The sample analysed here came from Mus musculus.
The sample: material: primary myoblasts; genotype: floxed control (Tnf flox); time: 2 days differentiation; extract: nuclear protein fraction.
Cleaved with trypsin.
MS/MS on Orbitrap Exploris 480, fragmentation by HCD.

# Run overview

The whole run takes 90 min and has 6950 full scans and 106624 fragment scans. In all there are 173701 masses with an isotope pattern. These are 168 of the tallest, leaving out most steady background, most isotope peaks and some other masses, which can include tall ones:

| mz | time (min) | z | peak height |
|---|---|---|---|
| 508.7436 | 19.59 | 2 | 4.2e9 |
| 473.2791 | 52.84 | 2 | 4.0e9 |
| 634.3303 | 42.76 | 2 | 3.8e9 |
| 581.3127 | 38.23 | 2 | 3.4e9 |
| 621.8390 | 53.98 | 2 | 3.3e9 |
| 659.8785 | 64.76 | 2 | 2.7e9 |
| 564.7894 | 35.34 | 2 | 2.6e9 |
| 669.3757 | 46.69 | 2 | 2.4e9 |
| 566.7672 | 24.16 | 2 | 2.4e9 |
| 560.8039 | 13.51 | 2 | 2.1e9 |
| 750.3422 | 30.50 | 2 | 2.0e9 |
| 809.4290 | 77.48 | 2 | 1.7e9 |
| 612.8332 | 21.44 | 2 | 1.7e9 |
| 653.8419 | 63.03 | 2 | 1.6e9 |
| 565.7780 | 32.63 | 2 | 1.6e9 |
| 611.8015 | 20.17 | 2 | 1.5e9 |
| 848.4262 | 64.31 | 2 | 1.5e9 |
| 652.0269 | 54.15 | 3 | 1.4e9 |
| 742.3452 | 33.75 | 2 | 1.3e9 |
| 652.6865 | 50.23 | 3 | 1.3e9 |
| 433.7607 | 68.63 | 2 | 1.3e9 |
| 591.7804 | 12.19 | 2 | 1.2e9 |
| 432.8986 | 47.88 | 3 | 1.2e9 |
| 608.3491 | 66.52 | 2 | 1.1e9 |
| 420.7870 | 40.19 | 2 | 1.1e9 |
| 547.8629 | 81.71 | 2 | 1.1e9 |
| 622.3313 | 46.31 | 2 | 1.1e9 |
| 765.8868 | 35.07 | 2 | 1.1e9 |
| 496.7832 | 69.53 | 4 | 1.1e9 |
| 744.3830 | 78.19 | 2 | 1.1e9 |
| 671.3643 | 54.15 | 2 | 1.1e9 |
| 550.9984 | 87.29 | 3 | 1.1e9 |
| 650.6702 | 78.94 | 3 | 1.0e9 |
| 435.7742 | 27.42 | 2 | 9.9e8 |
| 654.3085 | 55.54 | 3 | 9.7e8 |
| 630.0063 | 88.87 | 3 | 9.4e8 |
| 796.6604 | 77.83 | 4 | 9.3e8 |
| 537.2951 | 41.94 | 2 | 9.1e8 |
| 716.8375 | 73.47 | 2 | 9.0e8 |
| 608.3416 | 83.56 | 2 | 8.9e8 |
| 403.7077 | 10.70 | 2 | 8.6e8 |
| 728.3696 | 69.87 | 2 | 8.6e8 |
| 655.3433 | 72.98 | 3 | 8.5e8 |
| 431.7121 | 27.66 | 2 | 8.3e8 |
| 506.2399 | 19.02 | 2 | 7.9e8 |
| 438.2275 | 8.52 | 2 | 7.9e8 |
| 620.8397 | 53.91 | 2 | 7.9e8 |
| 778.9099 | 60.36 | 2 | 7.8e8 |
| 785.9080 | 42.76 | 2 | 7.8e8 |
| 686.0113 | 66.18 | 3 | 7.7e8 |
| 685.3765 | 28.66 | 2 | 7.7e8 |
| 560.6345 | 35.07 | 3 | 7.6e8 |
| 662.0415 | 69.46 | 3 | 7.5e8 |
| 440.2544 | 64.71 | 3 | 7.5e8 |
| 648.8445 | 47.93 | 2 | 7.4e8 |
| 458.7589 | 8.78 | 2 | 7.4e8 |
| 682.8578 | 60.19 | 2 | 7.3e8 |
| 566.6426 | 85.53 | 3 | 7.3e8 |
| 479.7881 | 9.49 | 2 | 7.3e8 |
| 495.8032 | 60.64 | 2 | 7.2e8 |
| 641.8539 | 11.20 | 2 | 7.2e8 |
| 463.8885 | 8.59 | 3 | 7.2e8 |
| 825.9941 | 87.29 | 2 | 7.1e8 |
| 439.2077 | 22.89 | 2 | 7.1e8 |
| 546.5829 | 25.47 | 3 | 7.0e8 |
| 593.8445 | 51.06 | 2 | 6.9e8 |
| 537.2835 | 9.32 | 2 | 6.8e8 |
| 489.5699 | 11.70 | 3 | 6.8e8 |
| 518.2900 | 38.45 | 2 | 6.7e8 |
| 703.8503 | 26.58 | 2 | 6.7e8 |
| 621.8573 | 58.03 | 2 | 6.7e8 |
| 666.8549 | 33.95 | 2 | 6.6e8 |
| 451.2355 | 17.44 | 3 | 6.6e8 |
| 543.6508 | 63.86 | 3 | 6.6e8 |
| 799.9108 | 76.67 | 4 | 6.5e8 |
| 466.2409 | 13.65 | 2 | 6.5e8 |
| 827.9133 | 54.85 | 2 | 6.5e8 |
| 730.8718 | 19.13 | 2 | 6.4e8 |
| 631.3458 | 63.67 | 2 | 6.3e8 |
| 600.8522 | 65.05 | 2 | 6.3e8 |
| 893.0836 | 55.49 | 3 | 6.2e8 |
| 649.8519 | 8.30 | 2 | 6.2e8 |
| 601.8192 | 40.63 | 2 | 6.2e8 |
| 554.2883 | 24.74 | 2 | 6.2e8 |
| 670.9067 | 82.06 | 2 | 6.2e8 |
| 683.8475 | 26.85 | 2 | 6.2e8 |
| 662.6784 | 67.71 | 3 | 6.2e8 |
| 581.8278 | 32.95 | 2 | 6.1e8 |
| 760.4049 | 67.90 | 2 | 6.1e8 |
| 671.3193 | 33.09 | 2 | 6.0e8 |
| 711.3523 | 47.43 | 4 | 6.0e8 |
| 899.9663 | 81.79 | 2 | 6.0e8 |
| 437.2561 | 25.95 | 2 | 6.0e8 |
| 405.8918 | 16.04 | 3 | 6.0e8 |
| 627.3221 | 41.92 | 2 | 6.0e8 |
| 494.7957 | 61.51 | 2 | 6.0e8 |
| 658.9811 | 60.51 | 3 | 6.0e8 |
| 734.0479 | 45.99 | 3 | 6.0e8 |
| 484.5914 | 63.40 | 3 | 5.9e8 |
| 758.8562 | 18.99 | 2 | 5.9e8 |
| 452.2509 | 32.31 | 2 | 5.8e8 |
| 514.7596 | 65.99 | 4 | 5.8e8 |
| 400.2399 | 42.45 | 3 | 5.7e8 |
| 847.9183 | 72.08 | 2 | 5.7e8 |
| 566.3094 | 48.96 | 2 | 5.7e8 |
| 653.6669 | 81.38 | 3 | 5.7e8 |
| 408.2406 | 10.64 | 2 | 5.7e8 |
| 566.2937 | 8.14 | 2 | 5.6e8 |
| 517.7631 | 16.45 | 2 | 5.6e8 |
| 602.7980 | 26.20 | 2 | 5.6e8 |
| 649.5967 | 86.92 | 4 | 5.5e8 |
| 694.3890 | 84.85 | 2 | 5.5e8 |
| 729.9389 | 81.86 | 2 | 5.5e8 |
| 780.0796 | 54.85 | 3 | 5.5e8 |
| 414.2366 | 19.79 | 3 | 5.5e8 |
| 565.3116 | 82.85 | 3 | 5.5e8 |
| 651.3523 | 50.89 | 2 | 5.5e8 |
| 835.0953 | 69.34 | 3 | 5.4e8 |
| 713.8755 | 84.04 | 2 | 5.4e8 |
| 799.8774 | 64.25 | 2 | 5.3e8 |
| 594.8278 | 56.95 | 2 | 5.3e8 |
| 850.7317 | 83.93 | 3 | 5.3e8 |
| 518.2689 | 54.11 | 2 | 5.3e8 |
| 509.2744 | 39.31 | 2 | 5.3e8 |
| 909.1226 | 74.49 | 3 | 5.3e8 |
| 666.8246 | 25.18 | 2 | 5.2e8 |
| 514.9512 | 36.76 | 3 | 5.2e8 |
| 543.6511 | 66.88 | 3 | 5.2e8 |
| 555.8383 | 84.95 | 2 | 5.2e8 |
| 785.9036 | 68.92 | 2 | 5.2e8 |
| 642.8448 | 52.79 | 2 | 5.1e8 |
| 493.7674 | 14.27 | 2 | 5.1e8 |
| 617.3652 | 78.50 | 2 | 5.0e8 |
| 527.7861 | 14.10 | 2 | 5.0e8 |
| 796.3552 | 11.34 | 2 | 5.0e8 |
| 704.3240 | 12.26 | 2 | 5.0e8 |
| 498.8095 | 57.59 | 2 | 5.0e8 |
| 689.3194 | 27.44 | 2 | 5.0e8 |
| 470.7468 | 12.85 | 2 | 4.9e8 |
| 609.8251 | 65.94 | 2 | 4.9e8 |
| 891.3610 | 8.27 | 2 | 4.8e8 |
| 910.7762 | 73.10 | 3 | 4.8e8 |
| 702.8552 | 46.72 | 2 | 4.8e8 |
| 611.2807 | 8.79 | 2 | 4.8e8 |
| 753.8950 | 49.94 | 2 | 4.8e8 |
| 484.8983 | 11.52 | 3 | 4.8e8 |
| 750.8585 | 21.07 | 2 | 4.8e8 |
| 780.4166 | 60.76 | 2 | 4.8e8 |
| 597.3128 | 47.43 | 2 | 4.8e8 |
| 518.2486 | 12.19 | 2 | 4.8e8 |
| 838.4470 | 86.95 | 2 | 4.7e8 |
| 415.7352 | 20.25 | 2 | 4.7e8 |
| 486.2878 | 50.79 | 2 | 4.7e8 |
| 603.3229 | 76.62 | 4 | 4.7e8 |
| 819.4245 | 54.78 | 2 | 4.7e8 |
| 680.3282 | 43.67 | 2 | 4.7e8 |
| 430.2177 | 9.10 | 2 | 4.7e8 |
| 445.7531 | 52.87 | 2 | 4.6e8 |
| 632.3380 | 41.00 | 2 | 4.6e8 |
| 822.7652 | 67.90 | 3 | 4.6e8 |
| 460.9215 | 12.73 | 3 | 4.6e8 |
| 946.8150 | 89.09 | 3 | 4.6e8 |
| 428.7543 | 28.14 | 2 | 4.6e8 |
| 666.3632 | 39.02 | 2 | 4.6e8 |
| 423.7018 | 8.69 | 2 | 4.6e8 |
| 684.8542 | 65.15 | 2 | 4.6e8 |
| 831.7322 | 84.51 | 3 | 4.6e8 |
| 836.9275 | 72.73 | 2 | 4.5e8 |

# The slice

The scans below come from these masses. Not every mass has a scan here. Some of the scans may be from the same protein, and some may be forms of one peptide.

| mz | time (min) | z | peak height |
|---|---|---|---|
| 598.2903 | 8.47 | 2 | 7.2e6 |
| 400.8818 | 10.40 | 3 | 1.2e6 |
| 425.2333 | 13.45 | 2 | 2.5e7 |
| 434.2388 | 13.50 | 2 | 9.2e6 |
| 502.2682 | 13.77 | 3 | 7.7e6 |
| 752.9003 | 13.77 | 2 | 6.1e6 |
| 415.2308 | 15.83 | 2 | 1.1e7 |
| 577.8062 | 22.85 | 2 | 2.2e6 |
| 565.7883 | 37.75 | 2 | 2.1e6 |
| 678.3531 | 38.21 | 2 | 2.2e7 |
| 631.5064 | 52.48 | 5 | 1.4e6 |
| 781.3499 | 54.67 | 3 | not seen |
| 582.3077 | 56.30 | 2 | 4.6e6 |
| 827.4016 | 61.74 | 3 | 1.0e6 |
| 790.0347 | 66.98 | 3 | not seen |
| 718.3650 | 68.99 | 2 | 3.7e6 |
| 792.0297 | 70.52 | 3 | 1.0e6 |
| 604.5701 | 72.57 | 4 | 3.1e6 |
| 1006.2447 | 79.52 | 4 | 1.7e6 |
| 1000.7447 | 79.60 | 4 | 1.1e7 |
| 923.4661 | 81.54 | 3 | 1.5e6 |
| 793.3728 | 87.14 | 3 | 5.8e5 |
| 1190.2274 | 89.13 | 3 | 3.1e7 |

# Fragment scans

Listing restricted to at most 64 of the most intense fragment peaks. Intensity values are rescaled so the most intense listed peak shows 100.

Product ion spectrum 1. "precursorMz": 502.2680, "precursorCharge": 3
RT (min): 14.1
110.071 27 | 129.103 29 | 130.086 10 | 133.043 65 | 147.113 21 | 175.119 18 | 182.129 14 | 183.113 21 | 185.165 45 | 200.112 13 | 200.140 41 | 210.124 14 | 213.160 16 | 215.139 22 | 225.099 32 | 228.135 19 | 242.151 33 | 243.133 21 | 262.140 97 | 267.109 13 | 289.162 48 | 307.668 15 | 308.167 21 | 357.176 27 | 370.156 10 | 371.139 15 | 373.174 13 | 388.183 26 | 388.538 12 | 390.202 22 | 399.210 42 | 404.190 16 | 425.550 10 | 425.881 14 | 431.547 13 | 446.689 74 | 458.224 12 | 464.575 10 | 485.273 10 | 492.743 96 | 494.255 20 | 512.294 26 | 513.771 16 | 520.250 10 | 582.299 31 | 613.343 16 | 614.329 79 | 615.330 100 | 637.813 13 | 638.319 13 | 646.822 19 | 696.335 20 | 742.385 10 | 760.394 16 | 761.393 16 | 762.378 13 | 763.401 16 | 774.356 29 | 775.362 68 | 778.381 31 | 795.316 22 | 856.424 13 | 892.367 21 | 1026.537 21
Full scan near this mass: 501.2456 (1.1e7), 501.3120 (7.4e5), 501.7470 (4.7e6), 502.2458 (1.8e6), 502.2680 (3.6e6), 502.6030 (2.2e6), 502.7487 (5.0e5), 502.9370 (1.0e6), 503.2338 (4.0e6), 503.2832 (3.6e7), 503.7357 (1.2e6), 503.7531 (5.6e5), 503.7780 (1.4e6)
Candidate: LVEHGLNETIHSR 0.99
Source protein: Nuclear pore complex protein Nup54 (Nup54, Q8BTS4)
Matched peaks: 110.071 immonium H | 175.119 y1 | 185.165 a2 | 213.160 b2 | 357.176 int(LNE) | 388.538 y10+++ | 399.210 y3 | 431.547 y11+++ | 458.224 int(LNET) | 464.575 y12+++ | 512.294 y4 | 513.771 y9++ | 582.299 y10++ | 613.343 y5 | 637.813 y11-H2O++ | 638.319 y11-H2O++ isotope | 646.822 y11++ | 742.385 y6 | 856.424 y7 | 1026.537 y9

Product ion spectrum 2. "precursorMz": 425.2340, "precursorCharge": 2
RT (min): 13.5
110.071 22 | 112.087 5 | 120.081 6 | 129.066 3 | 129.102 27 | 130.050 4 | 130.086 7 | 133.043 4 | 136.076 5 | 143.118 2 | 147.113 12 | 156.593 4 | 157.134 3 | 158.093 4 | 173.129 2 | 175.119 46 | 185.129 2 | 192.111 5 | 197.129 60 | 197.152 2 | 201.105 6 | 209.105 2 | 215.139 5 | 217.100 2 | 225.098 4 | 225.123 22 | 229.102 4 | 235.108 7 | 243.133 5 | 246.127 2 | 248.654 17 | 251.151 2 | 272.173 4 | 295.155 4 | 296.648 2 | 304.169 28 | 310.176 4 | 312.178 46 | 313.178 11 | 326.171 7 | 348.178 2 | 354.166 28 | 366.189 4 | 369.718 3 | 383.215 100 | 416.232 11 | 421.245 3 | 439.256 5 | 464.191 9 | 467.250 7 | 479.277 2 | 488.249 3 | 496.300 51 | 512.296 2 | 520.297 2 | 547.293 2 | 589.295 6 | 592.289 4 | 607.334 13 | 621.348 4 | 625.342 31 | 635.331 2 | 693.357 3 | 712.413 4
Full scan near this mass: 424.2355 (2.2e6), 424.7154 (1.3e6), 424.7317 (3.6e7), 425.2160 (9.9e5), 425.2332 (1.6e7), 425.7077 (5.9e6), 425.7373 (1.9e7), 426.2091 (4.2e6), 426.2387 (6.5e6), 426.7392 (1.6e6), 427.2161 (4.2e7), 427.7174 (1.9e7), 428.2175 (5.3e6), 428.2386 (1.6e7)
Candidate: no reliable match

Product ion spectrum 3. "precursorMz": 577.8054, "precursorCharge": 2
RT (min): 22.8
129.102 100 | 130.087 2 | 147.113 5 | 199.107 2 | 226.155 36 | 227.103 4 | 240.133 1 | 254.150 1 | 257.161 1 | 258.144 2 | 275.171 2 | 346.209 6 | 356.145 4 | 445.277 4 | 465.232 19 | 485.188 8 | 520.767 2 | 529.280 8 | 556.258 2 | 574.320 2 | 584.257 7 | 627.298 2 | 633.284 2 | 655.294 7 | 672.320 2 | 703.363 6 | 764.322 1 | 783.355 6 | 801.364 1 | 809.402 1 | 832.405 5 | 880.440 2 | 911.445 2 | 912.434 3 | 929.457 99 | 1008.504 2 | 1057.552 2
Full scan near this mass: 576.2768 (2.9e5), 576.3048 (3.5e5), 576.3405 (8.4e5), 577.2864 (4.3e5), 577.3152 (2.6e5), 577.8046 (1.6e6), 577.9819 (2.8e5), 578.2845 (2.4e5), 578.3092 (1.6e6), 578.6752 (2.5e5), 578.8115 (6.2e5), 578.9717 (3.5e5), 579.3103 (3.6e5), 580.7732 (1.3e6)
Candidate: PKPEEEVAQK 0.99
Source protein: Large ribosomal subunit protein uL22 (Rpl17, Q9CPR4)
Matched peaks: 129.102 y1-H2O | 130.087 y1-NH3 | 147.113 y1 | 199.107 int(PE-CO) | 226.155 b2 | 227.103 int(PE) | 257.161 y2-H2O | 258.144 y2-NH3 | 275.171 y2 | 346.209 y3 | 356.145 int(PEE) | 445.277 y4 | 465.232 y8++ | 485.188 int(PEEE) | 520.767 y9-NH3++ | 529.280 y9++ | 574.320 y5 | 584.257 int(PEEEV) | 655.294 int(PEEEVA) | 703.363 y6 | 809.402 b7 | 832.405 y7 | 880.440 b8 | 911.445 y8-H2O | 912.434 y8-NH3 | 929.457 y8 | 1008.504 b9 | 1057.552 y9

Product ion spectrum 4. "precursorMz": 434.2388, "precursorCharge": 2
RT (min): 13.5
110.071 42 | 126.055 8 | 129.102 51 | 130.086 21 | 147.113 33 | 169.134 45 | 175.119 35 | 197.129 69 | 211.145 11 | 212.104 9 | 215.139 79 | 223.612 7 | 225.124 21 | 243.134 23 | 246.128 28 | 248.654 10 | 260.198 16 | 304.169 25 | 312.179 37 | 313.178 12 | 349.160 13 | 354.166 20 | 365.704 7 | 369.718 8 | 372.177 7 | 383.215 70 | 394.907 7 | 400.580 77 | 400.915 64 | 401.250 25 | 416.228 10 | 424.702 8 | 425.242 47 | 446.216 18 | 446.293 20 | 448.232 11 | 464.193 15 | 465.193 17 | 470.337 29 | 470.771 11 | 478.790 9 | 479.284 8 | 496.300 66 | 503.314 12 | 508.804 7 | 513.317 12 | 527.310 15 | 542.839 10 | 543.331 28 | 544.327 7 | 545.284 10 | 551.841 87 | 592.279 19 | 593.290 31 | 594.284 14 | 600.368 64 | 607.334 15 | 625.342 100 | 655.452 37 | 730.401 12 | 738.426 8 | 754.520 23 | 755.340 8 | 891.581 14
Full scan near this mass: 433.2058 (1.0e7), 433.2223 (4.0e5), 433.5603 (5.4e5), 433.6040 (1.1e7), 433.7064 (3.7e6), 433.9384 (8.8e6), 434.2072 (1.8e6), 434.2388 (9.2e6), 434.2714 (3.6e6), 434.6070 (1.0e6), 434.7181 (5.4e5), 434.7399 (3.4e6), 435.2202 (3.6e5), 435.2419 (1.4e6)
Candidate: ELELAHR 0.99
Source protein: RNA polymerase-associated protein CTR9 homolog (Ctr9, Q62018)
Matched peaks: 110.071 immonium H | 175.119 y1 | 215.139 a2 | 225.124 b2-H2O | 243.134 b2 | 248.654 y4++ | 304.169 y5-H2O++ | 312.179 y2 | 313.178 y5++ | 354.166 b3-H2O | 369.718 y6++ | 372.177 b3 | 383.215 y3 | 496.300 y4 | 607.334 y5-H2O | 625.342 y5 | 738.426 y6
Likely also present: VPPNHVGKPLLK (3+, m/z 433.60): 147.113 y1 | 197.129 b2 | 260.198 y2 | 470.337 y4 | 545.284 b5 | 655.452 y6 | 754.520 y7 | 891.581 y8

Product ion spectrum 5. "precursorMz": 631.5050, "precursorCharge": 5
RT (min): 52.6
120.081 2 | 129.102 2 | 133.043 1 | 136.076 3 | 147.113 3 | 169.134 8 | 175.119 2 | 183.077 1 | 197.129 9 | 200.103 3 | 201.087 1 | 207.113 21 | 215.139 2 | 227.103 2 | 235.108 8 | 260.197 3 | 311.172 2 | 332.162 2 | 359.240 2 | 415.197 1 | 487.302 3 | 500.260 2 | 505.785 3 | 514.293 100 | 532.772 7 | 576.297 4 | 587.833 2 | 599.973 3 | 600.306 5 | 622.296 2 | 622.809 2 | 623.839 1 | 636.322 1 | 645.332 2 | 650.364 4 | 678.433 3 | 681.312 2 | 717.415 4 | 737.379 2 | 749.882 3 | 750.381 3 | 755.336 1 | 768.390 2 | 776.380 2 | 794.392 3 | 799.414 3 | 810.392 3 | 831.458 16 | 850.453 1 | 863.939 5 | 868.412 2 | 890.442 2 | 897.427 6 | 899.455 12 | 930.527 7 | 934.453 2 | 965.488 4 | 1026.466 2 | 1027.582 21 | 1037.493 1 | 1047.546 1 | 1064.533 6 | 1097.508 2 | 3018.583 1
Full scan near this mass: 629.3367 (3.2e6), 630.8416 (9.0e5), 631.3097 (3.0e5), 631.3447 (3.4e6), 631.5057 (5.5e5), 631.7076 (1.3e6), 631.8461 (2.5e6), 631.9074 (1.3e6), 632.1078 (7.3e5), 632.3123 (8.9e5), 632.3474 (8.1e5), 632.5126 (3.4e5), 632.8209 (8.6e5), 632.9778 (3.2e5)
Candidate: VQHLALHAFHNTEVEAMQAESC[+57.0215]YQLAR 0.90
Source protein: RNA polymerase-associated protein CTR9 homolog (Ctr9, Q62018)
Matched peaks: 120.081 immonium F | 133.043 immonium C(cam) | 136.076 immonium Y | 175.119 y1 | 359.240 y3 | 487.302 y4 | 500.260 b13+++ | 576.297 b15+++ | 599.973 b16+++ | 600.306 b16+++ isotope | 650.364 y5 | 749.882 b13++ | 750.381 b13++ isotope | 799.414 b14++ | 810.392 y6 | 863.939 b15++ | 890.442 b16-H2O++ | 897.427 y7 | 899.455 b16++ | 1026.466 y8 | 1064.533 b19++ | 1097.508 y9
Likely also present: SFPVNSDVGVLK (2+, m/z 631.34): 147.113 y1 | 235.108 b2 | 260.197 y2 | 332.162 b3 | 717.415 y7 | 831.458 y8 | 930.527 y9 | 1027.582 y10

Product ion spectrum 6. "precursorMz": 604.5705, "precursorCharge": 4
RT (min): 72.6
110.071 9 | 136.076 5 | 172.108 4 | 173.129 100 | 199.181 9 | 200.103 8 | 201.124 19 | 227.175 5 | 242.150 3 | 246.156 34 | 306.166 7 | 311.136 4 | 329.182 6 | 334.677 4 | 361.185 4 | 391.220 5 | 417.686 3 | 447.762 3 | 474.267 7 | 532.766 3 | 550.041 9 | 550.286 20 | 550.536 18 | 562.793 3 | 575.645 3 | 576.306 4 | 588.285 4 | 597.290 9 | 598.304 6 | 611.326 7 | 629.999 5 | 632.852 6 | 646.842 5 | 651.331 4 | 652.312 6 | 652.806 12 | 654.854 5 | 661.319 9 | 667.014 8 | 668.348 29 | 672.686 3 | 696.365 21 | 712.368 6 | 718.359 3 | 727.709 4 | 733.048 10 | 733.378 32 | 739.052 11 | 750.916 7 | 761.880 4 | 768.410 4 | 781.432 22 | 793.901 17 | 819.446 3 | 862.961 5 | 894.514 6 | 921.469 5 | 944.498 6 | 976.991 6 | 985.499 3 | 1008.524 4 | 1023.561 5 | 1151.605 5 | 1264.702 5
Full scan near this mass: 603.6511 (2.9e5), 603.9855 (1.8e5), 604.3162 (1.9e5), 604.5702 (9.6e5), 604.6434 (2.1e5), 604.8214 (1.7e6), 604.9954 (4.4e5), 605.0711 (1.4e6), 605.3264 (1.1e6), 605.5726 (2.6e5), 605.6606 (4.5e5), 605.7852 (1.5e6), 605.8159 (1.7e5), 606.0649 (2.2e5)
Candidate: SIQAQYSHHVIQEILGHLDAR 0.99
Source protein: Protein EFR3 homolog A (Efr3a, Q8BG67)
Matched peaks: 110.071 immonium H | 136.076 immonium Y | 172.108 int(QA-CO) | 173.129 a2 | 199.181 int(IL-CO) | 200.103 int(QA) | 201.124 b2 | 227.175 int(IL) | 242.150 int(IQ) | 246.156 y2 | 306.166 y5++ | 329.182 b3 | 334.677 y6++ | 361.185 y3 | 391.220 y7++ | 447.762 y8++ | 474.267 y4 | 575.645 y15+++ | 611.326 y5 | 629.999 y16+++ | 632.852 y11++ | 668.348 y6 | 672.686 y17+++ | 696.365 y18+++ | 739.052 y19+++ | 750.916 y13++ | 781.432 y7 | 819.446 y14++ | 862.961 y15++ | 894.514 y8 | 944.498 y16++ | 1008.524 y17++ | 1023.561 y9 | 1264.702 y11

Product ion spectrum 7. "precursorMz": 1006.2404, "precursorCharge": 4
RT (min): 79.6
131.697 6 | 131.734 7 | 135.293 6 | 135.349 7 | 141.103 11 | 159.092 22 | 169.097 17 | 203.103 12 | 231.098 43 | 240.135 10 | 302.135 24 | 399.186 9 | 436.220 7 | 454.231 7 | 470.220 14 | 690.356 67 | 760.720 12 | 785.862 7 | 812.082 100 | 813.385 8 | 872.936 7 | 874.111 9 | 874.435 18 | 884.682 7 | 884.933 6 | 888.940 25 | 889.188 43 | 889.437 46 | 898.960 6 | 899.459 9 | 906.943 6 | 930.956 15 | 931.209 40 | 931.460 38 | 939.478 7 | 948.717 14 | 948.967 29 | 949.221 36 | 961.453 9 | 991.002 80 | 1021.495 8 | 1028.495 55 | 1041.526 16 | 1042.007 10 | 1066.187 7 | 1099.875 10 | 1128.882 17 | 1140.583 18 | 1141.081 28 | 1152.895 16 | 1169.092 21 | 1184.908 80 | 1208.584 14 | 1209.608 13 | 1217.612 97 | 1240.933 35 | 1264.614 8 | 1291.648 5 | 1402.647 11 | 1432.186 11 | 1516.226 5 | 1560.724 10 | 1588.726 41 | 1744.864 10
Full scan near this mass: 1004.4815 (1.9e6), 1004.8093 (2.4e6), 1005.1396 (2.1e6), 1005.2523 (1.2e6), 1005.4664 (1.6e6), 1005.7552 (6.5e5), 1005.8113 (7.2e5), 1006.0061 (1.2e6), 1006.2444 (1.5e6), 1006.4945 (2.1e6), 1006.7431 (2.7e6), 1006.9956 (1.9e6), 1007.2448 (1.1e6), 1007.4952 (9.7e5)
Candidate: TEAPAPASTIPQESWPGPTTPSPTSRPPWAVDPAFAER and a sodium ion in place of a proton (+21.982 Da), position not fixed by the fragments 0.40
Source protein: PDZ and LIM domain protein 7 (Pdlim7, Q3TJD7), if the peptide is right
Matched peaks: 141.103 int(AP-CO) | 159.092 immonium W | 169.097 int(AP) | 203.103 a2 | 231.098 b2 | 240.135 int(APA) | 302.135 b3 | 399.186 b4 | 454.231 int(PGPTT) | 470.220 b5 | 690.356 y6 | 760.720 y21+++ | 812.082 y23+++ | 874.111 y24+++ | 898.960 y16++ | 899.459 y16++ isotope | 930.956 y35++++ | 931.209 y35++++ isotope | 931.460 y35++++ 2nd isotope | 939.478 b10 | 948.717 y36++++ | 948.967 y36++++ isotope | 949.221 y36++++ 2nd isotope | 991.002 y18++ | 1028.495 y28+++ | 1041.526 y19++ | 1066.187 y29+++ | 1099.875 y30+++ | 1128.882 y31+++ | 1140.583 y21++ | 1141.081 y21++ isotope | 1169.092 y22++ | 1184.908 y33+++ | 1208.584 y34+++ | 1217.612 y23++ | 1240.933 y35+++ | 1264.614 y36+++ | 1402.647 b14 | 1560.724 a15 | 1588.726 b15

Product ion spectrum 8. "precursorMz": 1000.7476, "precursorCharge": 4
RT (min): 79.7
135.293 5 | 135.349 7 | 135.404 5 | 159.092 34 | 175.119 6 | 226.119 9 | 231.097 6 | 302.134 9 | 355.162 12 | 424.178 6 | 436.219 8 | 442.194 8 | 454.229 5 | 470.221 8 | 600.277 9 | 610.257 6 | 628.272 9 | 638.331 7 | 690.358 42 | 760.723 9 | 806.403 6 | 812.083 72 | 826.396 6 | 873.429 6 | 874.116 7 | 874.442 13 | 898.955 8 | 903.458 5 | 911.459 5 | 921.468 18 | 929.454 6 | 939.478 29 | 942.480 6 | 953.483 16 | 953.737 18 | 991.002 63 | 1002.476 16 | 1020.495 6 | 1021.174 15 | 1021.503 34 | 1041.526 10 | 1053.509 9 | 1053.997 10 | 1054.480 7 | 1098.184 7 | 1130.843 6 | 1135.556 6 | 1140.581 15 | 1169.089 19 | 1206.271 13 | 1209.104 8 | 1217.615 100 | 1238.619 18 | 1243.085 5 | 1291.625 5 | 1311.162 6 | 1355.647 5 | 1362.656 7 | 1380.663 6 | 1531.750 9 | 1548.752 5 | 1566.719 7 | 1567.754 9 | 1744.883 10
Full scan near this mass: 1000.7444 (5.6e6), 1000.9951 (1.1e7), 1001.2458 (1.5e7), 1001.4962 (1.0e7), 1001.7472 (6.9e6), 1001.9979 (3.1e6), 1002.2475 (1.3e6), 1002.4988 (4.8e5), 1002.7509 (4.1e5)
Candidate: TEAPAPASTIPQESWPGPTTPSPTSRPPWAVDPAFAER 0.90
Source protein: PDZ and LIM domain protein 7 (Pdlim7, Q3TJD7)
Matched peaks: 159.092 immonium W | 175.119 y1 | 226.119 int(PQ) | 231.097 b2 | 302.134 b3 | 355.162 int(PQE) | 442.194 int(PQES) | 454.229 int(PGPTT) | 470.221 b5 | 628.272 int(PQESW) | 690.358 y6 | 760.723 y21+++ | 812.083 y23+++ | 826.396 b9 | 874.116 y24+++ | 898.955 y16++ | 921.468 b10-H2O | 939.478 b10 | 942.480 y17++ | 991.002 y18++ | 1021.174 y28+++ | 1021.503 y28+++ isotope | 1041.526 y19++ | 1140.581 y21++ | 1169.089 y22++ | 1209.104 y23-NH3++ | 1217.615 y23++ | 1362.656 b14-H2O | 1380.663 b14 | 1548.752 b30++ | 1566.719 b15

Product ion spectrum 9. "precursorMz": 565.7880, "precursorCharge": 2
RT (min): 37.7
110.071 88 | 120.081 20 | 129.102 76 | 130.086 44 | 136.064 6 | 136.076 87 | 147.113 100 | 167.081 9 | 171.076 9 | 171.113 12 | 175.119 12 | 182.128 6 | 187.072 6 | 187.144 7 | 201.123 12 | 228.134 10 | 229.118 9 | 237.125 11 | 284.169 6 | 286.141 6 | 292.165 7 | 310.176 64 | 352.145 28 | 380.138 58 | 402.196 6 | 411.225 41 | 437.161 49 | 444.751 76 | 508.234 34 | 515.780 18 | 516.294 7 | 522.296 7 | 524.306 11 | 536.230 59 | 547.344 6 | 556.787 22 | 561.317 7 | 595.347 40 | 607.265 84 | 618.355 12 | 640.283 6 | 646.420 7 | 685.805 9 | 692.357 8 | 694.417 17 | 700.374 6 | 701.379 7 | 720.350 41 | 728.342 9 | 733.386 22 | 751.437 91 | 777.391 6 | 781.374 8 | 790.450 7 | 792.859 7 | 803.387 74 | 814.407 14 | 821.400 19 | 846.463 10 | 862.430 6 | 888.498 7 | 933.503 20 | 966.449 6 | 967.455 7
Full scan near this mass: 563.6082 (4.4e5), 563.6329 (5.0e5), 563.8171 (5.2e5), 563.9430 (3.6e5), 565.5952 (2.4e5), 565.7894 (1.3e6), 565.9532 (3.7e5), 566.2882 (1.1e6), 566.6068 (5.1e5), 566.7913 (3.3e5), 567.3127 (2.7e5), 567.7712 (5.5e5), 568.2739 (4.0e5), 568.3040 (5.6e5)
Candidate: [-17.0265]-QMHGVAITYK 0.99
Source protein: Interferon-induced, double-stranded RNA-activated protein kinase (Eif2ak2, Q03963)
Matched peaks: 110.071 immonium H | 129.102 y1-H2O | 130.086 y1-NH3 | 136.076 immonium Y | 147.113 y1 | 171.113 int(VA) | 228.134 int(GVA) | 292.165 y2-H2O | 310.176 y2 | 352.145 a3 | 380.138 b3 | 402.196 b8-H2O++ | 411.225 y3 | 437.161 b4 | 444.751 y8++ | 508.234 a5 | 524.306 y4 | 536.230 b5 | 556.787 precursor-H2O++ | 595.347 y5 | 607.265 b6 | 692.357 a7 | 694.417 y6 | 720.350 b7 | 751.437 y7 | 803.387 b8-H2O | 821.400 b8 | 888.498 y8 | 966.449 b9-H2O | 967.455 b9-H2O isotope

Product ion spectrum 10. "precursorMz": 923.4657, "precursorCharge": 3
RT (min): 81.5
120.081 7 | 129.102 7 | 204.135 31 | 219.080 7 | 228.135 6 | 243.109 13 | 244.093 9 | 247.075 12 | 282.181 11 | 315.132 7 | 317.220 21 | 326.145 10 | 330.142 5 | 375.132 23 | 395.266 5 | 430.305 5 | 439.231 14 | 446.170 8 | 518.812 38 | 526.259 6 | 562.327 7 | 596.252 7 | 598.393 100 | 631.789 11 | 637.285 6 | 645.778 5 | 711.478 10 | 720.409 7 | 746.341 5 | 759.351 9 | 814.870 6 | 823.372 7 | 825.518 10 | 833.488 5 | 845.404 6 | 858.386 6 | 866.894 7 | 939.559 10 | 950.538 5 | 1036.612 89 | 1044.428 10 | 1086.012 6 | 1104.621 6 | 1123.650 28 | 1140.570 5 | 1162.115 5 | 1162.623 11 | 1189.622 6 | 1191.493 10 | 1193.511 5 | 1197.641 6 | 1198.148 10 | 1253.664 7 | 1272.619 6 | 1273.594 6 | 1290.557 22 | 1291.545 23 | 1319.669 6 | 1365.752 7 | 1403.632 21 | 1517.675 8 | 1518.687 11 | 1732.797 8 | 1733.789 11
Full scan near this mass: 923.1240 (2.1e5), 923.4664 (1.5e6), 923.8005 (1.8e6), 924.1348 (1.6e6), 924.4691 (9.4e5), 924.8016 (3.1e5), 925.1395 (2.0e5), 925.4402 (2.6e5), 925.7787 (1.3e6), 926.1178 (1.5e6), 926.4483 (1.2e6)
Candidate: MDQADAQFHFVLNQSPNNIPALLGK 0.99
Source protein: RNA polymerase-associated protein CTR9 homolog (Ctr9, Q62018)
Matched peaks: 120.081 immonium F | 129.102 y1-H2O | 204.135 y2 | 219.080 a2 | 228.135 int(LN) | 243.109 int(NQ) | 244.093 int(DQ) | 247.075 b2 | 282.181 int(IPA) | 315.132 int(DQA) | 317.220 y3 | 326.145 int(PNN) | 330.142 int(NQS) | 375.132 b3 | 395.266 int(IPAL) | 430.305 y4 | 439.231 int(PNNI) | 446.170 b4 | 518.812 y10++ | 562.327 y11++ | 596.252 b10++ | 598.393 y6 | 645.778 b11++ | 711.478 y7 | 759.351 b13++ | 814.870 b14-NH3++ | 823.372 b14++ | 825.518 y8 | 858.386 b15-NH3++ | 866.894 b15++ | 939.559 y9 | 1036.612 y10 | 1044.428 b9 | 1086.012 b19++ | 1104.621 y20++ | 1123.650 y11 | 1162.115 y21++ | 1162.623 y21++ isotope | 1191.493 b10 | 1197.641 y22++ | 1198.148 y22++ isotope | 1290.557 b11 | 1365.752 y13 | 1403.632 b12 | 1517.675 b13 | 1518.687 b13 isotope | 1732.797 b15 | 1733.789 b15 isotope

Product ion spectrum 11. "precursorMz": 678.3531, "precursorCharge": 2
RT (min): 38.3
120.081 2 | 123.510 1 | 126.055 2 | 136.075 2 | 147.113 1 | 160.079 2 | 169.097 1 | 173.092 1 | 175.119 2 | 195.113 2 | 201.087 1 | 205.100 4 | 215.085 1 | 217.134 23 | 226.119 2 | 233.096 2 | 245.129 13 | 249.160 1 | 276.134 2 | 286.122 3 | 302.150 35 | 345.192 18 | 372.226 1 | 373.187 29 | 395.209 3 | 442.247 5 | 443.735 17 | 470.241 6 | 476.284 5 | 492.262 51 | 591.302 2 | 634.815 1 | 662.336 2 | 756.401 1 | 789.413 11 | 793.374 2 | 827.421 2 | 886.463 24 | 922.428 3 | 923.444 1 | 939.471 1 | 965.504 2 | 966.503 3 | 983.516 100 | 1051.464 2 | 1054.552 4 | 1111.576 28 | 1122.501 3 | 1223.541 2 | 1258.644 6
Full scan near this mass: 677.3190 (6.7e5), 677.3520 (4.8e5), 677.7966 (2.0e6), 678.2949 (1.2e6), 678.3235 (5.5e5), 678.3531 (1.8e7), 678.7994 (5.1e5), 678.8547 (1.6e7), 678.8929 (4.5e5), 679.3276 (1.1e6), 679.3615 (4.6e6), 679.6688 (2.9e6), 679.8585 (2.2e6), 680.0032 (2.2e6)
Candidate: PFGAPPPTDSTLR 0.99
Source protein: PDZ and LIM domain protein 7 (Pdlim7, Q3TJD7)
Matched peaks: 120.081 immonium F | 169.097 int(AP) | 175.119 y1 | 195.113 int(PP) | 217.134 a2 | 226.119 int(GAP) | 245.129 b2 | 276.134 int(FGA) | 302.150 b3 | 345.192 a4 | 372.226 y3-NH3 | 373.187 b4 | 395.209 y7++ | 442.247 a5 | 443.735 y8++ | 470.241 b5 | 476.284 y4 | 492.262 y9++ | 789.413 y7 | 886.463 y8 | 965.504 y9-H2O | 983.516 y9 | 1054.552 y10 | 1111.576 y11 | 1258.644 y12

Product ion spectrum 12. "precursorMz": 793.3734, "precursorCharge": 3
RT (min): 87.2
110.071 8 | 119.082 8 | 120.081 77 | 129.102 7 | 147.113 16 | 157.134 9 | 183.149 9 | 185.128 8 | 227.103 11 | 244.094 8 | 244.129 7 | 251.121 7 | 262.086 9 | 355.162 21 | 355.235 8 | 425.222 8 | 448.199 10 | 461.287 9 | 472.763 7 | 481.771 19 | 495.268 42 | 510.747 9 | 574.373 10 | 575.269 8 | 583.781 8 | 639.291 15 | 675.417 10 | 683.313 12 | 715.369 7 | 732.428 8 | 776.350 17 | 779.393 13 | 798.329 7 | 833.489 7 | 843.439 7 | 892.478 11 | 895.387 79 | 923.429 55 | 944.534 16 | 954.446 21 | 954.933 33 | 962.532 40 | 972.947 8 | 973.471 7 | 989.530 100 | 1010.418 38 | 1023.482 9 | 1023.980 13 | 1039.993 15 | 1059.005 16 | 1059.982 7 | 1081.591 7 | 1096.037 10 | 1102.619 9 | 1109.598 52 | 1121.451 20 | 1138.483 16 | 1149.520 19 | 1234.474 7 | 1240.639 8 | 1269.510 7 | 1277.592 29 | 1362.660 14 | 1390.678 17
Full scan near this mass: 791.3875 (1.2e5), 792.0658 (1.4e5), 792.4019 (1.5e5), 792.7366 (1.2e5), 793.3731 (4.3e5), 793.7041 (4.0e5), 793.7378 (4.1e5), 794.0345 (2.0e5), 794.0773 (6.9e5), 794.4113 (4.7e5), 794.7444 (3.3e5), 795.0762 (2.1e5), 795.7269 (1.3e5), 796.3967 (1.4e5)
Candidate: [+26.0157]-ILAHLTGTEFMQDPDEEFMK 0.55
Source protein: PDZ and LIM domain protein 7 (Pdlim7, Q3TJD7), if the peptide is right
Matched peaks: 110.071 immonium H | 120.081 immonium F | 129.102 y1-H2O | 147.113 y1 | 157.134 int(LA-CO) | 185.128 int(LA) | 244.094 int(QD) | 425.222 y3 | 448.199 y7++ | 461.287 b4 | 472.763 b9-H2O++ | 481.771 b9++ | 574.373 b5 | 675.417 b6 | 683.313 y5 | 798.329 y6 | 833.489 b8 | 895.387 y7 | 944.534 b9-H2O | 962.532 b9 | 1010.418 y8 | 1109.598 b10 | 1121.451 y9-NH3 | 1138.483 y9 | 1240.639 b11 | 1269.510 y10

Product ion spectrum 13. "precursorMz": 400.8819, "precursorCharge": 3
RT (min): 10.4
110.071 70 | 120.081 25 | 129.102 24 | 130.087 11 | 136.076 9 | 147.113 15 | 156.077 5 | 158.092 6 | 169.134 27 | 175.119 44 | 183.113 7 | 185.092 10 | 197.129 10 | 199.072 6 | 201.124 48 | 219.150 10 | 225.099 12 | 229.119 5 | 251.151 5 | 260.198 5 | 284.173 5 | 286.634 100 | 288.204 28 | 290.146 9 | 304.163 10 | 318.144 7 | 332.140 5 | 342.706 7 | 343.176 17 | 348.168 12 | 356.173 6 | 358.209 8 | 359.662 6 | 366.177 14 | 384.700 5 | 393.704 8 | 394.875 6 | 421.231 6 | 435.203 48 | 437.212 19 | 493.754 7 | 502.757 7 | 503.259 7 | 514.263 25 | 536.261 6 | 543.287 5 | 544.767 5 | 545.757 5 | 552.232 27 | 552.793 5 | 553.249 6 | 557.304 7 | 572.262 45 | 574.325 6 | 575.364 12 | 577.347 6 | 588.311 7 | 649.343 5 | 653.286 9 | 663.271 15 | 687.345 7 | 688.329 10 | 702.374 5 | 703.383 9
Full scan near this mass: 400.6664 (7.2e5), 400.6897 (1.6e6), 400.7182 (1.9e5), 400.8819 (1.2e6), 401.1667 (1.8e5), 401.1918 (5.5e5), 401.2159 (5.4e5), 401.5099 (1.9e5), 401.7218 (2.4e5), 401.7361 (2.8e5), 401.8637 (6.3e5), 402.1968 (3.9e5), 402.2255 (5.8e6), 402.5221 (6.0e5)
Candidate: PVFAHLDHHK 0.95
Source protein: Protein EFR3 homolog A (Efr3a, Q8BG67)
Matched peaks: 110.071 immonium H | 120.081 immonium F | 129.102 y1-H2O | 130.087 y1-NH3 | 147.113 y1 | 169.134 a2 | 197.129 b2 | 284.173 y2 | 356.173 int(FAH) | 366.177 int(HLD) | 384.700 y6-H2O++ | 393.704 y6++ | 394.875 precursor-H2O+++ | 421.231 y3 | 437.212 int(AHLD) | 493.754 y8-H2O++ | 502.757 y8++ | 503.259 y8++ isotope | 536.261 y4 | 543.287 y9-H2O++ | 649.343 y5

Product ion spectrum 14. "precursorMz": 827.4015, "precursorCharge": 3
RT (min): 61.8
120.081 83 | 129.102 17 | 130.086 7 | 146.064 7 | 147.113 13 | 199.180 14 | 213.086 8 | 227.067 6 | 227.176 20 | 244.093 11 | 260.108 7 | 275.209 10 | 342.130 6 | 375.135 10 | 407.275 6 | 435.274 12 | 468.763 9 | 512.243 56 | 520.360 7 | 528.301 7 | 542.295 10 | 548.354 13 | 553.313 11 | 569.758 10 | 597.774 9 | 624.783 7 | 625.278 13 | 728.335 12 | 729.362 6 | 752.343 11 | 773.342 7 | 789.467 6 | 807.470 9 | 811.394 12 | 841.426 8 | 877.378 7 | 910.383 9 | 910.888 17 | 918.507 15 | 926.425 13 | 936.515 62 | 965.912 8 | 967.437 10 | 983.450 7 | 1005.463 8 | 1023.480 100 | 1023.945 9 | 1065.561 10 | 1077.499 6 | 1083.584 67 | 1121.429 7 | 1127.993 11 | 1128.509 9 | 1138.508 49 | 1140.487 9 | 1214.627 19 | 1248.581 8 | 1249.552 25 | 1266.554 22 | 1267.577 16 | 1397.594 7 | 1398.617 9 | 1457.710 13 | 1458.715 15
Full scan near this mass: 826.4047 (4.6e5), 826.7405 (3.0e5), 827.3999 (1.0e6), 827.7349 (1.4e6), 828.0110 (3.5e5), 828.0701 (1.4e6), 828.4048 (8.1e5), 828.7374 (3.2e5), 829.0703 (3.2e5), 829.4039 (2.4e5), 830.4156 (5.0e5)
Candidate: ILAHLTGTEFMQDPDEEFMKK 0.99
Source protein: PDZ and LIM domain protein 7 (Pdlim7, Q3TJD7)
Matched peaks: 120.081 immonium F | 129.102 y1-H2O | 130.086 y1-NH3 | 147.113 y1 | 199.180 a2 | 213.086 int(DP) | 227.176 b2 | 244.093 int(QD) | 260.108 int(MQ) | 275.209 y2 | 342.130 int(PDE) | 375.135 int(MQD) | 407.275 a4 | 435.274 b4 | 468.763 b9++ | 512.243 y8++ | 520.360 a5 | 542.295 b10++ | 548.354 b5 | 553.313 y4 | 569.758 y9++ | 624.783 y10-H2O++ | 625.278 y10-NH3++ | 728.335 y18+++ | 729.362 b13++ | 789.467 b8-H2O | 807.470 b8 | 811.394 y6 | 918.507 b9-H2O | 926.425 y7 | 936.515 b9 | 1005.463 y8-H2O | 1023.480 y8 | 1065.561 b10-H2O | 1083.584 b10 | 1138.508 y9 | 1214.627 b11 | 1249.552 y10-NH3 | 1266.554 y10 | 1397.594 y11 | 1457.710 b13 | 1458.715 b13 isotope

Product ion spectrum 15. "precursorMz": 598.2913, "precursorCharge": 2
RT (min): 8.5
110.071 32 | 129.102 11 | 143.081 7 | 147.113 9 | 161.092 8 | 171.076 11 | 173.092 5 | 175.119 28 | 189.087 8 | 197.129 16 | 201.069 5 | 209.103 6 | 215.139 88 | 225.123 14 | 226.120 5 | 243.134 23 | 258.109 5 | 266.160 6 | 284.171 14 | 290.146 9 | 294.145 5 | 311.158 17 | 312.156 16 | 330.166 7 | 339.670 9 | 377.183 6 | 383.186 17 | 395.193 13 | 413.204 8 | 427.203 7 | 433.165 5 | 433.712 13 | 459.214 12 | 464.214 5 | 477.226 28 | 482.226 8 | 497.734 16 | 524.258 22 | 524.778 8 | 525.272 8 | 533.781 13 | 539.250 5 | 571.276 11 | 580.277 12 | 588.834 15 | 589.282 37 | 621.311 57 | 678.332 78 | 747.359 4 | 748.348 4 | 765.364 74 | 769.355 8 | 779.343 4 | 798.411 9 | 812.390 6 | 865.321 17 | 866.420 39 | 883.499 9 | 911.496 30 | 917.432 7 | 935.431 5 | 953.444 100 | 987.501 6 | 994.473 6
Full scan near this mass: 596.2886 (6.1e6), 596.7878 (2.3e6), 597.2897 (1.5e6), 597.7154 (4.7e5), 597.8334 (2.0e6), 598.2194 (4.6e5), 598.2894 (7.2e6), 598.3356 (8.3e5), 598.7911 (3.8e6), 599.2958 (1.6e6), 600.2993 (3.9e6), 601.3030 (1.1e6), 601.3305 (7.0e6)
Candidate: ELSTSGPPHDR 0.99
Source protein: Interferon-induced, double-stranded RNA-activated protein kinase (Eif2ak2, Q03963)
Matched peaks: 110.071 immonium H | 161.092 int(ST-CO) | 171.076 int(ST-H2O) | 175.119 y1 | 189.087 int(ST) | 215.139 a2 | 225.123 b2-H2O | 243.134 b2 | 290.146 y2 | 311.158 y5++ | 312.156 b3-H2O | 330.166 b3 | 339.670 y6++ | 383.186 y7++ | 413.204 b4-H2O | 427.203 y3 | 433.712 y8++ | 477.226 y9++ | 524.258 y4 | 589.282 precursor-H2O++ | 621.311 y5 | 678.332 y6 | 747.359 y7-H2O | 765.364 y7 | 866.420 y8 | 935.431 y9-H2O | 953.444 y9

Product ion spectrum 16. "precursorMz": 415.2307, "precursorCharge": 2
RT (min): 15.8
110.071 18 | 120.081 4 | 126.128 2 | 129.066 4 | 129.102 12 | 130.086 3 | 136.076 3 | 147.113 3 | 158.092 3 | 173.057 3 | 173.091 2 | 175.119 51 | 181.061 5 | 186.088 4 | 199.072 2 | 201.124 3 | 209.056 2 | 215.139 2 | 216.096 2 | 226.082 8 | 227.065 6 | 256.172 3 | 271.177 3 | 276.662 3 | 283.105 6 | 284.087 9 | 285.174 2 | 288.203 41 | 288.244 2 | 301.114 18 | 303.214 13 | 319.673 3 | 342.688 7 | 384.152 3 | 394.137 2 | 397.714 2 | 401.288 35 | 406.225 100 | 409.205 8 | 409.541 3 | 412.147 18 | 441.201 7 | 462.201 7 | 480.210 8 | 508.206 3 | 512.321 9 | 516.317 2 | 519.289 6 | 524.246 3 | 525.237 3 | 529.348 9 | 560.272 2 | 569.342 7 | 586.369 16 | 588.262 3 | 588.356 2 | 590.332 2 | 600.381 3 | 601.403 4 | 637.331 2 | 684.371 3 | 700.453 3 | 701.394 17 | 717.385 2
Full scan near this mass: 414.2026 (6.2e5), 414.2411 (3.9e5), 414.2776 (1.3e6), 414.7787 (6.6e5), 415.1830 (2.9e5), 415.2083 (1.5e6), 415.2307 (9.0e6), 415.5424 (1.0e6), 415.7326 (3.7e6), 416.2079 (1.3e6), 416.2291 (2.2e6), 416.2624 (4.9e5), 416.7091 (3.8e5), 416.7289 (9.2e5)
Candidate: QN[+0.9840]GQLLR 0.99
Source protein: PDZ and LIM domain protein 7 (Pdlim7, Q3TJD7)
Matched peaks: 158.092 y1-NH3 | 173.057 int(N[+0.9840]G) | 175.119 y1 | 186.088 int(GQ) | 216.096 a2 | 226.082 b2-H2O | 227.065 b2-NH3 | 271.177 y2-NH3 | 283.105 b3-H2O | 284.087 b3-NH3 | 285.174 y5-NH3++ | 288.203 y2 | 301.114 b3 | 342.688 y6-NH3++ | 401.288 y3 | 406.225 precursor-H2O++ | 412.147 b4-NH3 | 512.321 y4-NH3 | 524.246 b5-H2O | 529.348 y4 | 569.342 y5-NH3 | 586.369 y5 | 637.331 b6-H2O | 684.371 y6-NH3 | 701.394 y6

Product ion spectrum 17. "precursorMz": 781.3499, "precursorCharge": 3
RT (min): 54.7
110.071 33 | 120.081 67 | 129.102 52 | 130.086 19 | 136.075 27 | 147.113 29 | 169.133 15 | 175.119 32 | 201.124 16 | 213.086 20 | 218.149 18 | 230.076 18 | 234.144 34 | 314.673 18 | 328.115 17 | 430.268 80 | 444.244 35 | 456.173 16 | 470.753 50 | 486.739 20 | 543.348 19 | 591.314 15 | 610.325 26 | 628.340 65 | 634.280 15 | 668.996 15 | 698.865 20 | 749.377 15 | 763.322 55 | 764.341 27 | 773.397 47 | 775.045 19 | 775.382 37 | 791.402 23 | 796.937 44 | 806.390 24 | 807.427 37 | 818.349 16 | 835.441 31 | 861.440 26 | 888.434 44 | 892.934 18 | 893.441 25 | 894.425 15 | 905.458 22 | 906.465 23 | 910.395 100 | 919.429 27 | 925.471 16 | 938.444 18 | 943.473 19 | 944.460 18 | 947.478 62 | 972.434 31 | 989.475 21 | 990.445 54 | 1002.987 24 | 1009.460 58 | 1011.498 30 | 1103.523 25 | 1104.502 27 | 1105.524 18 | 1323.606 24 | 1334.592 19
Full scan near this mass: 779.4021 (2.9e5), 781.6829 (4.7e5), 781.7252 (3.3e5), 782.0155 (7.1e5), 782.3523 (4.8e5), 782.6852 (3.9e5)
Candidate: KGGEFDEFVNDDTDDDLPVSK 0.99
Source protein: RNA polymerase-associated protein CTR9 homolog (Ctr9, Q62018)
Matched peaks: 120.081 immonium F | 129.102 y1-H2O | 130.086 y1-NH3 | 147.113 y1 | 234.144 y2 | 430.268 y4 | 543.348 y5 | 634.280 b6 | 763.322 b7 | 773.397 y7 | 888.434 y8 | 910.395 b8 | 989.475 y9 | 1009.460 b9 | 1104.502 y10

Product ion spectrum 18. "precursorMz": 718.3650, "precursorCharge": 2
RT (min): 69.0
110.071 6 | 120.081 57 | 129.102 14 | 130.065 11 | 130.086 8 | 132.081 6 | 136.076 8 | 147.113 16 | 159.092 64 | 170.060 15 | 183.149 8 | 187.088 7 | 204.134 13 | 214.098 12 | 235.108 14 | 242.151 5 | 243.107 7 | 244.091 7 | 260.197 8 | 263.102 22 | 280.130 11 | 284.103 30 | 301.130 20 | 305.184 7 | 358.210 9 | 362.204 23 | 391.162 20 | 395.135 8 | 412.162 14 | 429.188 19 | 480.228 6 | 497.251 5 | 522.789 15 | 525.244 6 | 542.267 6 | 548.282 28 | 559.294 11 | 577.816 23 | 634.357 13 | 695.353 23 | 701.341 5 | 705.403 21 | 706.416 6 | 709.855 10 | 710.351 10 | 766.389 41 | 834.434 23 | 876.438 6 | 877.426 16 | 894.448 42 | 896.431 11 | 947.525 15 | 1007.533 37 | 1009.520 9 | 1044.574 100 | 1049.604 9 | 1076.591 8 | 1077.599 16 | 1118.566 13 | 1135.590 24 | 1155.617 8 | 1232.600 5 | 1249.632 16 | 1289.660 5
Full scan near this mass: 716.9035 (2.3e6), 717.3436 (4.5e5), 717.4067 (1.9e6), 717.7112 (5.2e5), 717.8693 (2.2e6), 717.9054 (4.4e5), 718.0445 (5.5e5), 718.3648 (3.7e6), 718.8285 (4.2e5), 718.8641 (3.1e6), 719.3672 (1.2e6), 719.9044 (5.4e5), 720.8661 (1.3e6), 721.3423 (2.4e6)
Candidate: WNQLQAFWGTGK 0.90
Source protein: Nuclear pore complex protein Nup54 (Nup54, Q8BTS4)
Matched peaks: 120.081 immonium F | 129.102 y1-H2O | 130.086 y1-NH3 | 147.113 y1 | 159.092 immonium W | 204.134 y2 | 242.151 int(QL) | 243.107 int(NQ) | 284.103 b2-NH3 | 301.130 b2 | 305.184 y3 | 362.204 y4 | 412.162 b3-NH3 | 429.188 b3 | 525.244 b4-NH3 | 542.267 b4 | 548.282 y5 | 559.294 y10-H2O++ | 695.353 y6 | 766.389 y7 | 876.438 y8-H2O | 877.426 y8-NH3 | 894.448 y8 | 1007.533 y9 | 1118.566 y10-NH3 | 1135.590 y10 | 1249.632 y11
Likely also present: FDQPLEASTWLK (2+, m/z 717.87): 260.197 y2 | 263.102 b2 | 391.162 b3 | 634.357 y5 | 834.434 y7 | 947.525 y8 | 1044.574 y9

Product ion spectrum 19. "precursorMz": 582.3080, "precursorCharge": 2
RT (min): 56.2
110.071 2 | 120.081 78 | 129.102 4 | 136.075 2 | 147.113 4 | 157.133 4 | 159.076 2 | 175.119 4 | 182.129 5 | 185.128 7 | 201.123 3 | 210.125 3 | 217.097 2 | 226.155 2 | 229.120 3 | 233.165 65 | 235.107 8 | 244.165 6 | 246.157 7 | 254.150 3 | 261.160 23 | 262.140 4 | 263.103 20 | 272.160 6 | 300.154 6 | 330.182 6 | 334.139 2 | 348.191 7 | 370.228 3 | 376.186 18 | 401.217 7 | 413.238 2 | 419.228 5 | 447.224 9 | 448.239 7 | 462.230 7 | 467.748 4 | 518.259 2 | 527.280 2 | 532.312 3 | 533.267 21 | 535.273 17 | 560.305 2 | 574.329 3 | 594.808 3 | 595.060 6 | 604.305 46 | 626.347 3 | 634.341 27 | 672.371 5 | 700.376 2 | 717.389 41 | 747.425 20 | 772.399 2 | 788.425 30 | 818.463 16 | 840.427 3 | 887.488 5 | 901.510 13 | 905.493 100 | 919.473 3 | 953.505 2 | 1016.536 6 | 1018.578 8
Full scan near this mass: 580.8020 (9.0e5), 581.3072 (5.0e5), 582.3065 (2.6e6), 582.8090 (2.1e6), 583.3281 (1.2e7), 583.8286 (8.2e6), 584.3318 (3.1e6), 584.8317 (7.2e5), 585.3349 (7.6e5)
Candidate: FDLALAASEAR 0.99
Source protein: RNA polymerase-associated protein CTR9 homolog (Ctr9, Q62018)
Matched peaks: 120.081 immonium F | 157.133 int(LA-CO) | 159.076 int(AS) | 175.119 y1 | 185.128 int(LA) | 201.123 int(DL-CO) | 229.120 int(DL) | 235.107 a2 | 246.157 y2 | 263.103 b2 | 300.154 int(DLA) | 348.191 a3 | 376.186 b3 | 413.238 int(DLAL) | 419.228 a4 | 447.224 b4 | 462.230 y4 | 532.312 a5 | 533.267 y5 | 560.305 b5 | 604.305 y6 | 717.389 y7 | 788.425 y8 | 901.510 y9 | 1016.536 y10

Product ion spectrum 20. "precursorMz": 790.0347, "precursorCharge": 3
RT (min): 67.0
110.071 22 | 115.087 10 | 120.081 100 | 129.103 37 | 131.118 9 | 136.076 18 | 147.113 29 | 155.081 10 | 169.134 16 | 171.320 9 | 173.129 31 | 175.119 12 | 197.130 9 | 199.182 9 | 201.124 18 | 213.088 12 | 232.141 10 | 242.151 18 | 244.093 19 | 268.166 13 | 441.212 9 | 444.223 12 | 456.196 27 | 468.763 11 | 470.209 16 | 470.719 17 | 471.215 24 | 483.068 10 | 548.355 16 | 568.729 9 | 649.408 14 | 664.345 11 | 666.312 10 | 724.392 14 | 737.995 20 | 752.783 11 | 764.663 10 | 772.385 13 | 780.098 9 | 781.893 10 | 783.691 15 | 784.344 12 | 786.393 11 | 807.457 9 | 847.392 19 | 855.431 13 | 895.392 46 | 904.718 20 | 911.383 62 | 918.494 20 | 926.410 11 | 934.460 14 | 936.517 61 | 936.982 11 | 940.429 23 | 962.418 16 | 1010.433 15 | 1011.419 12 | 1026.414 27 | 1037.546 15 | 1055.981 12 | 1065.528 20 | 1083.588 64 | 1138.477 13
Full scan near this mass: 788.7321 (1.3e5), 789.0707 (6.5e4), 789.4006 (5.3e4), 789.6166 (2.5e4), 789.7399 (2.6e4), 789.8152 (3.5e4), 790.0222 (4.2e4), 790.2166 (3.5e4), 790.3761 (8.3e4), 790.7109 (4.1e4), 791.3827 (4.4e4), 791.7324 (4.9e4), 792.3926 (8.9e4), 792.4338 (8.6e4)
Compared with scan 14, the neutral mass is about 112.10 Da lighter. Shared peaks include that scan's b5, b9, b9++, b10 and y1. Shifted by that mass, divided by the ion's charge: scan 14's y4 to 441.212 (y3 here), y8 to 911.383 (y7 here), y8++ to 456.196 (y7++ here), y9 to 1026.414 (y8 here).
Candidate: ILAHLTGTEFMQDPDEEFM[+15.9949]K 0.90
Source protein: PDZ and LIM domain protein 7 (Pdlim7, Q3TJD7)
Matched peaks: 110.071 immonium H | 120.081 immonium F | 129.103 y1-H2O | 147.113 y1 | 199.182 a2 | 213.088 int(DP) | 244.093 int(QD) | 441.212 y3 | 456.196 y7++ | 468.763 b9++ | 548.355 b5 | 568.729 y9-H2O++ | 649.408 b6 | 911.383 y7 | 918.494 b9-H2O | 936.517 b9 | 962.418 y8-CH4SO | 1026.414 y8 | 1083.588 b10

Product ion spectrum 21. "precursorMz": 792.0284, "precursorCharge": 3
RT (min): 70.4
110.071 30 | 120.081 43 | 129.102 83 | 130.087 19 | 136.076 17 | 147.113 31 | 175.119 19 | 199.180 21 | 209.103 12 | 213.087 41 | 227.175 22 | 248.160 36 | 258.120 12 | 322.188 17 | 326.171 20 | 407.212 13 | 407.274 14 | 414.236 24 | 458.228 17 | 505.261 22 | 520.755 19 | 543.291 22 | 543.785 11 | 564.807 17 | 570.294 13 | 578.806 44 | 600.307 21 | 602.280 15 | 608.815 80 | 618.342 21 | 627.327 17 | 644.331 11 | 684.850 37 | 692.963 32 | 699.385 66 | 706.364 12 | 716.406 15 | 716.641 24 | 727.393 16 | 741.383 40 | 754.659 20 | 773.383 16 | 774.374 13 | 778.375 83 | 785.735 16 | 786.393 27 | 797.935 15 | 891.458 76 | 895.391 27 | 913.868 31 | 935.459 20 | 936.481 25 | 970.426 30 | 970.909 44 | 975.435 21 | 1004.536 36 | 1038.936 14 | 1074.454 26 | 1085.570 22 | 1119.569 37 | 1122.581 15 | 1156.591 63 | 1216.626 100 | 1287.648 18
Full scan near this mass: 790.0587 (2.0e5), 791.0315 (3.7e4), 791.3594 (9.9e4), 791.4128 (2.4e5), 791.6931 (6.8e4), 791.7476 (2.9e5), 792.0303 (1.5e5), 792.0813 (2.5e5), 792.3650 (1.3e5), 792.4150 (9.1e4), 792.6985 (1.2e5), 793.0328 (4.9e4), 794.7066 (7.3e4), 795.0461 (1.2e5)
Candidate: ILAHLTGTEFMQDPDEEFMK and a sodium ion in place of a proton (+21.982 Da), position not fixed by the fragments 0.40
Source protein: PDZ and LIM domain protein 7 (Pdlim7, Q3TJD7), if the peptide is right
Matched peaks: 110.071 immonium H | 120.081 immonium F | 129.102 y1-H2O | 130.087 y1-NH3 | 147.113 y1 | 199.180 a2 | 227.175 b2 | 407.212 y3-H2O | 692.963 y17+++ | 716.641 y18+++ | 895.391 y7 | 913.868 y15++ | 975.435 b17++ | 1038.936 y17++ | 1074.454 y18++

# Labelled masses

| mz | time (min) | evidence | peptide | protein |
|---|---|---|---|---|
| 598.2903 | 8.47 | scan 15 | ELSTSGPPHDR | Eif2ak2 |
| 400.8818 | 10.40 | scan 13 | PVFAHLDHHK | Efr3a |
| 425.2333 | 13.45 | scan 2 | unknown | - |
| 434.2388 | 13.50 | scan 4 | ELELAHR | Ctr9 |
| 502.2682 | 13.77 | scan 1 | LVEHGLNETIHSR | Nup54 |
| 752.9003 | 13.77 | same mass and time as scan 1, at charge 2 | LVEHGLNETIHSR | Nup54 |
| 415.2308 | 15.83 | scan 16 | QN[+0.9840]GQLLR | Pdlim7 |
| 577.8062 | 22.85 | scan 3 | PKPEEEVAQK | Rpl17 |
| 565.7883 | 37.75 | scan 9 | [-17.0265]-QMHGVAITYK | Eif2ak2 |
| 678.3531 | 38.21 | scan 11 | PFGAPPPTDSTLR | Pdlim7 |
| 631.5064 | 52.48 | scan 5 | VQHLALHAFHNTEVEAMQAESC[+57.0215]YQLAR | Ctr9 |
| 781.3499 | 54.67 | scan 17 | KGGEFDEFVNDDTDDDLPVSK | Ctr9 |
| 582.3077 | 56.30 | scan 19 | FDLALAASEAR | Ctr9 |
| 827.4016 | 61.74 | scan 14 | ILAHLTGTEFMQDPDEEFMKK | Pdlim7 |
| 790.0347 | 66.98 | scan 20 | ILAHLTGTEFMQDPDEEFM[+15.9949]K | Pdlim7 |
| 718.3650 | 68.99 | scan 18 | WNQLQAFWGTGK | Nup54 |
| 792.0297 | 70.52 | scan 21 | ILAHLTGTEFMQDPDEEFMK + a sodium ion in place of a proton (+21.982 Da) (site open) (only a guess) | Pdlim7, if the peptide is right |
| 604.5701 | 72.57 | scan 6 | SIQAQYSHHVIQEILGHLDAR | Efr3a |
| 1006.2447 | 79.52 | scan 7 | TEAPAPASTIPQESWPGPTTPSPTSRPPWAVDPAFAER with a sodium ion in place of a proton (+21.982 Da) (unlocalised) (only a guess) | Pdlim7, if the peptide is right |
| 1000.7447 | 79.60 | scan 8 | TEAPAPASTIPQESWPGPTTPSPTSRPPWAVDPAFAER | Pdlim7 |
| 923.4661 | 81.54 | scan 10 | MDQADAQFHFVLNQSPNNIPALLGK | Ctr9 |
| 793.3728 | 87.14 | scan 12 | [+26.0157]-ILAHLTGTEFMQDPDEEFMK (uncertain) | Pdlim7, if the peptide is right |
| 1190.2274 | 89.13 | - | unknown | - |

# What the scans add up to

- Scans 1 and 18: 2 peptides of Nuclear pore complex protein Nup54 (Nup54, Q8BTS4). These scans cover residues 144-155 and 493-505 of its 510 residues.
- Scans 4, 5, 10, 17 and 19: 5 peptides of RNA polymerase-associated protein CTR9 homolog (Ctr9, Q62018). These scans cover residues 145-169, 288-314, 785-791, 805-815 and 913-933 of its 1173 residues.
- Scans 6 and 13: 2 peptides of Protein EFR3 homolog A (Efr3a, Q8BG67). These scans cover residues 256-265 and 283-303 of its 819 residues.
- Scans 8, 11, 14, 16 and 20: 5 peptides of PDZ and LIM domain protein 7 (Pdlim7, Q3TJD7). These scans cover residues 118-137, 169-189 and 196-233 of its 457 residues. Scans 7, 12 and 21 may belong here too.
- Scans 9 and 15: 2 peptides of Interferon-induced, double-stranded RNA-activated protein kinase (Eif2ak2, Q03963). These scans cover residues 18-38 of its 515 residues.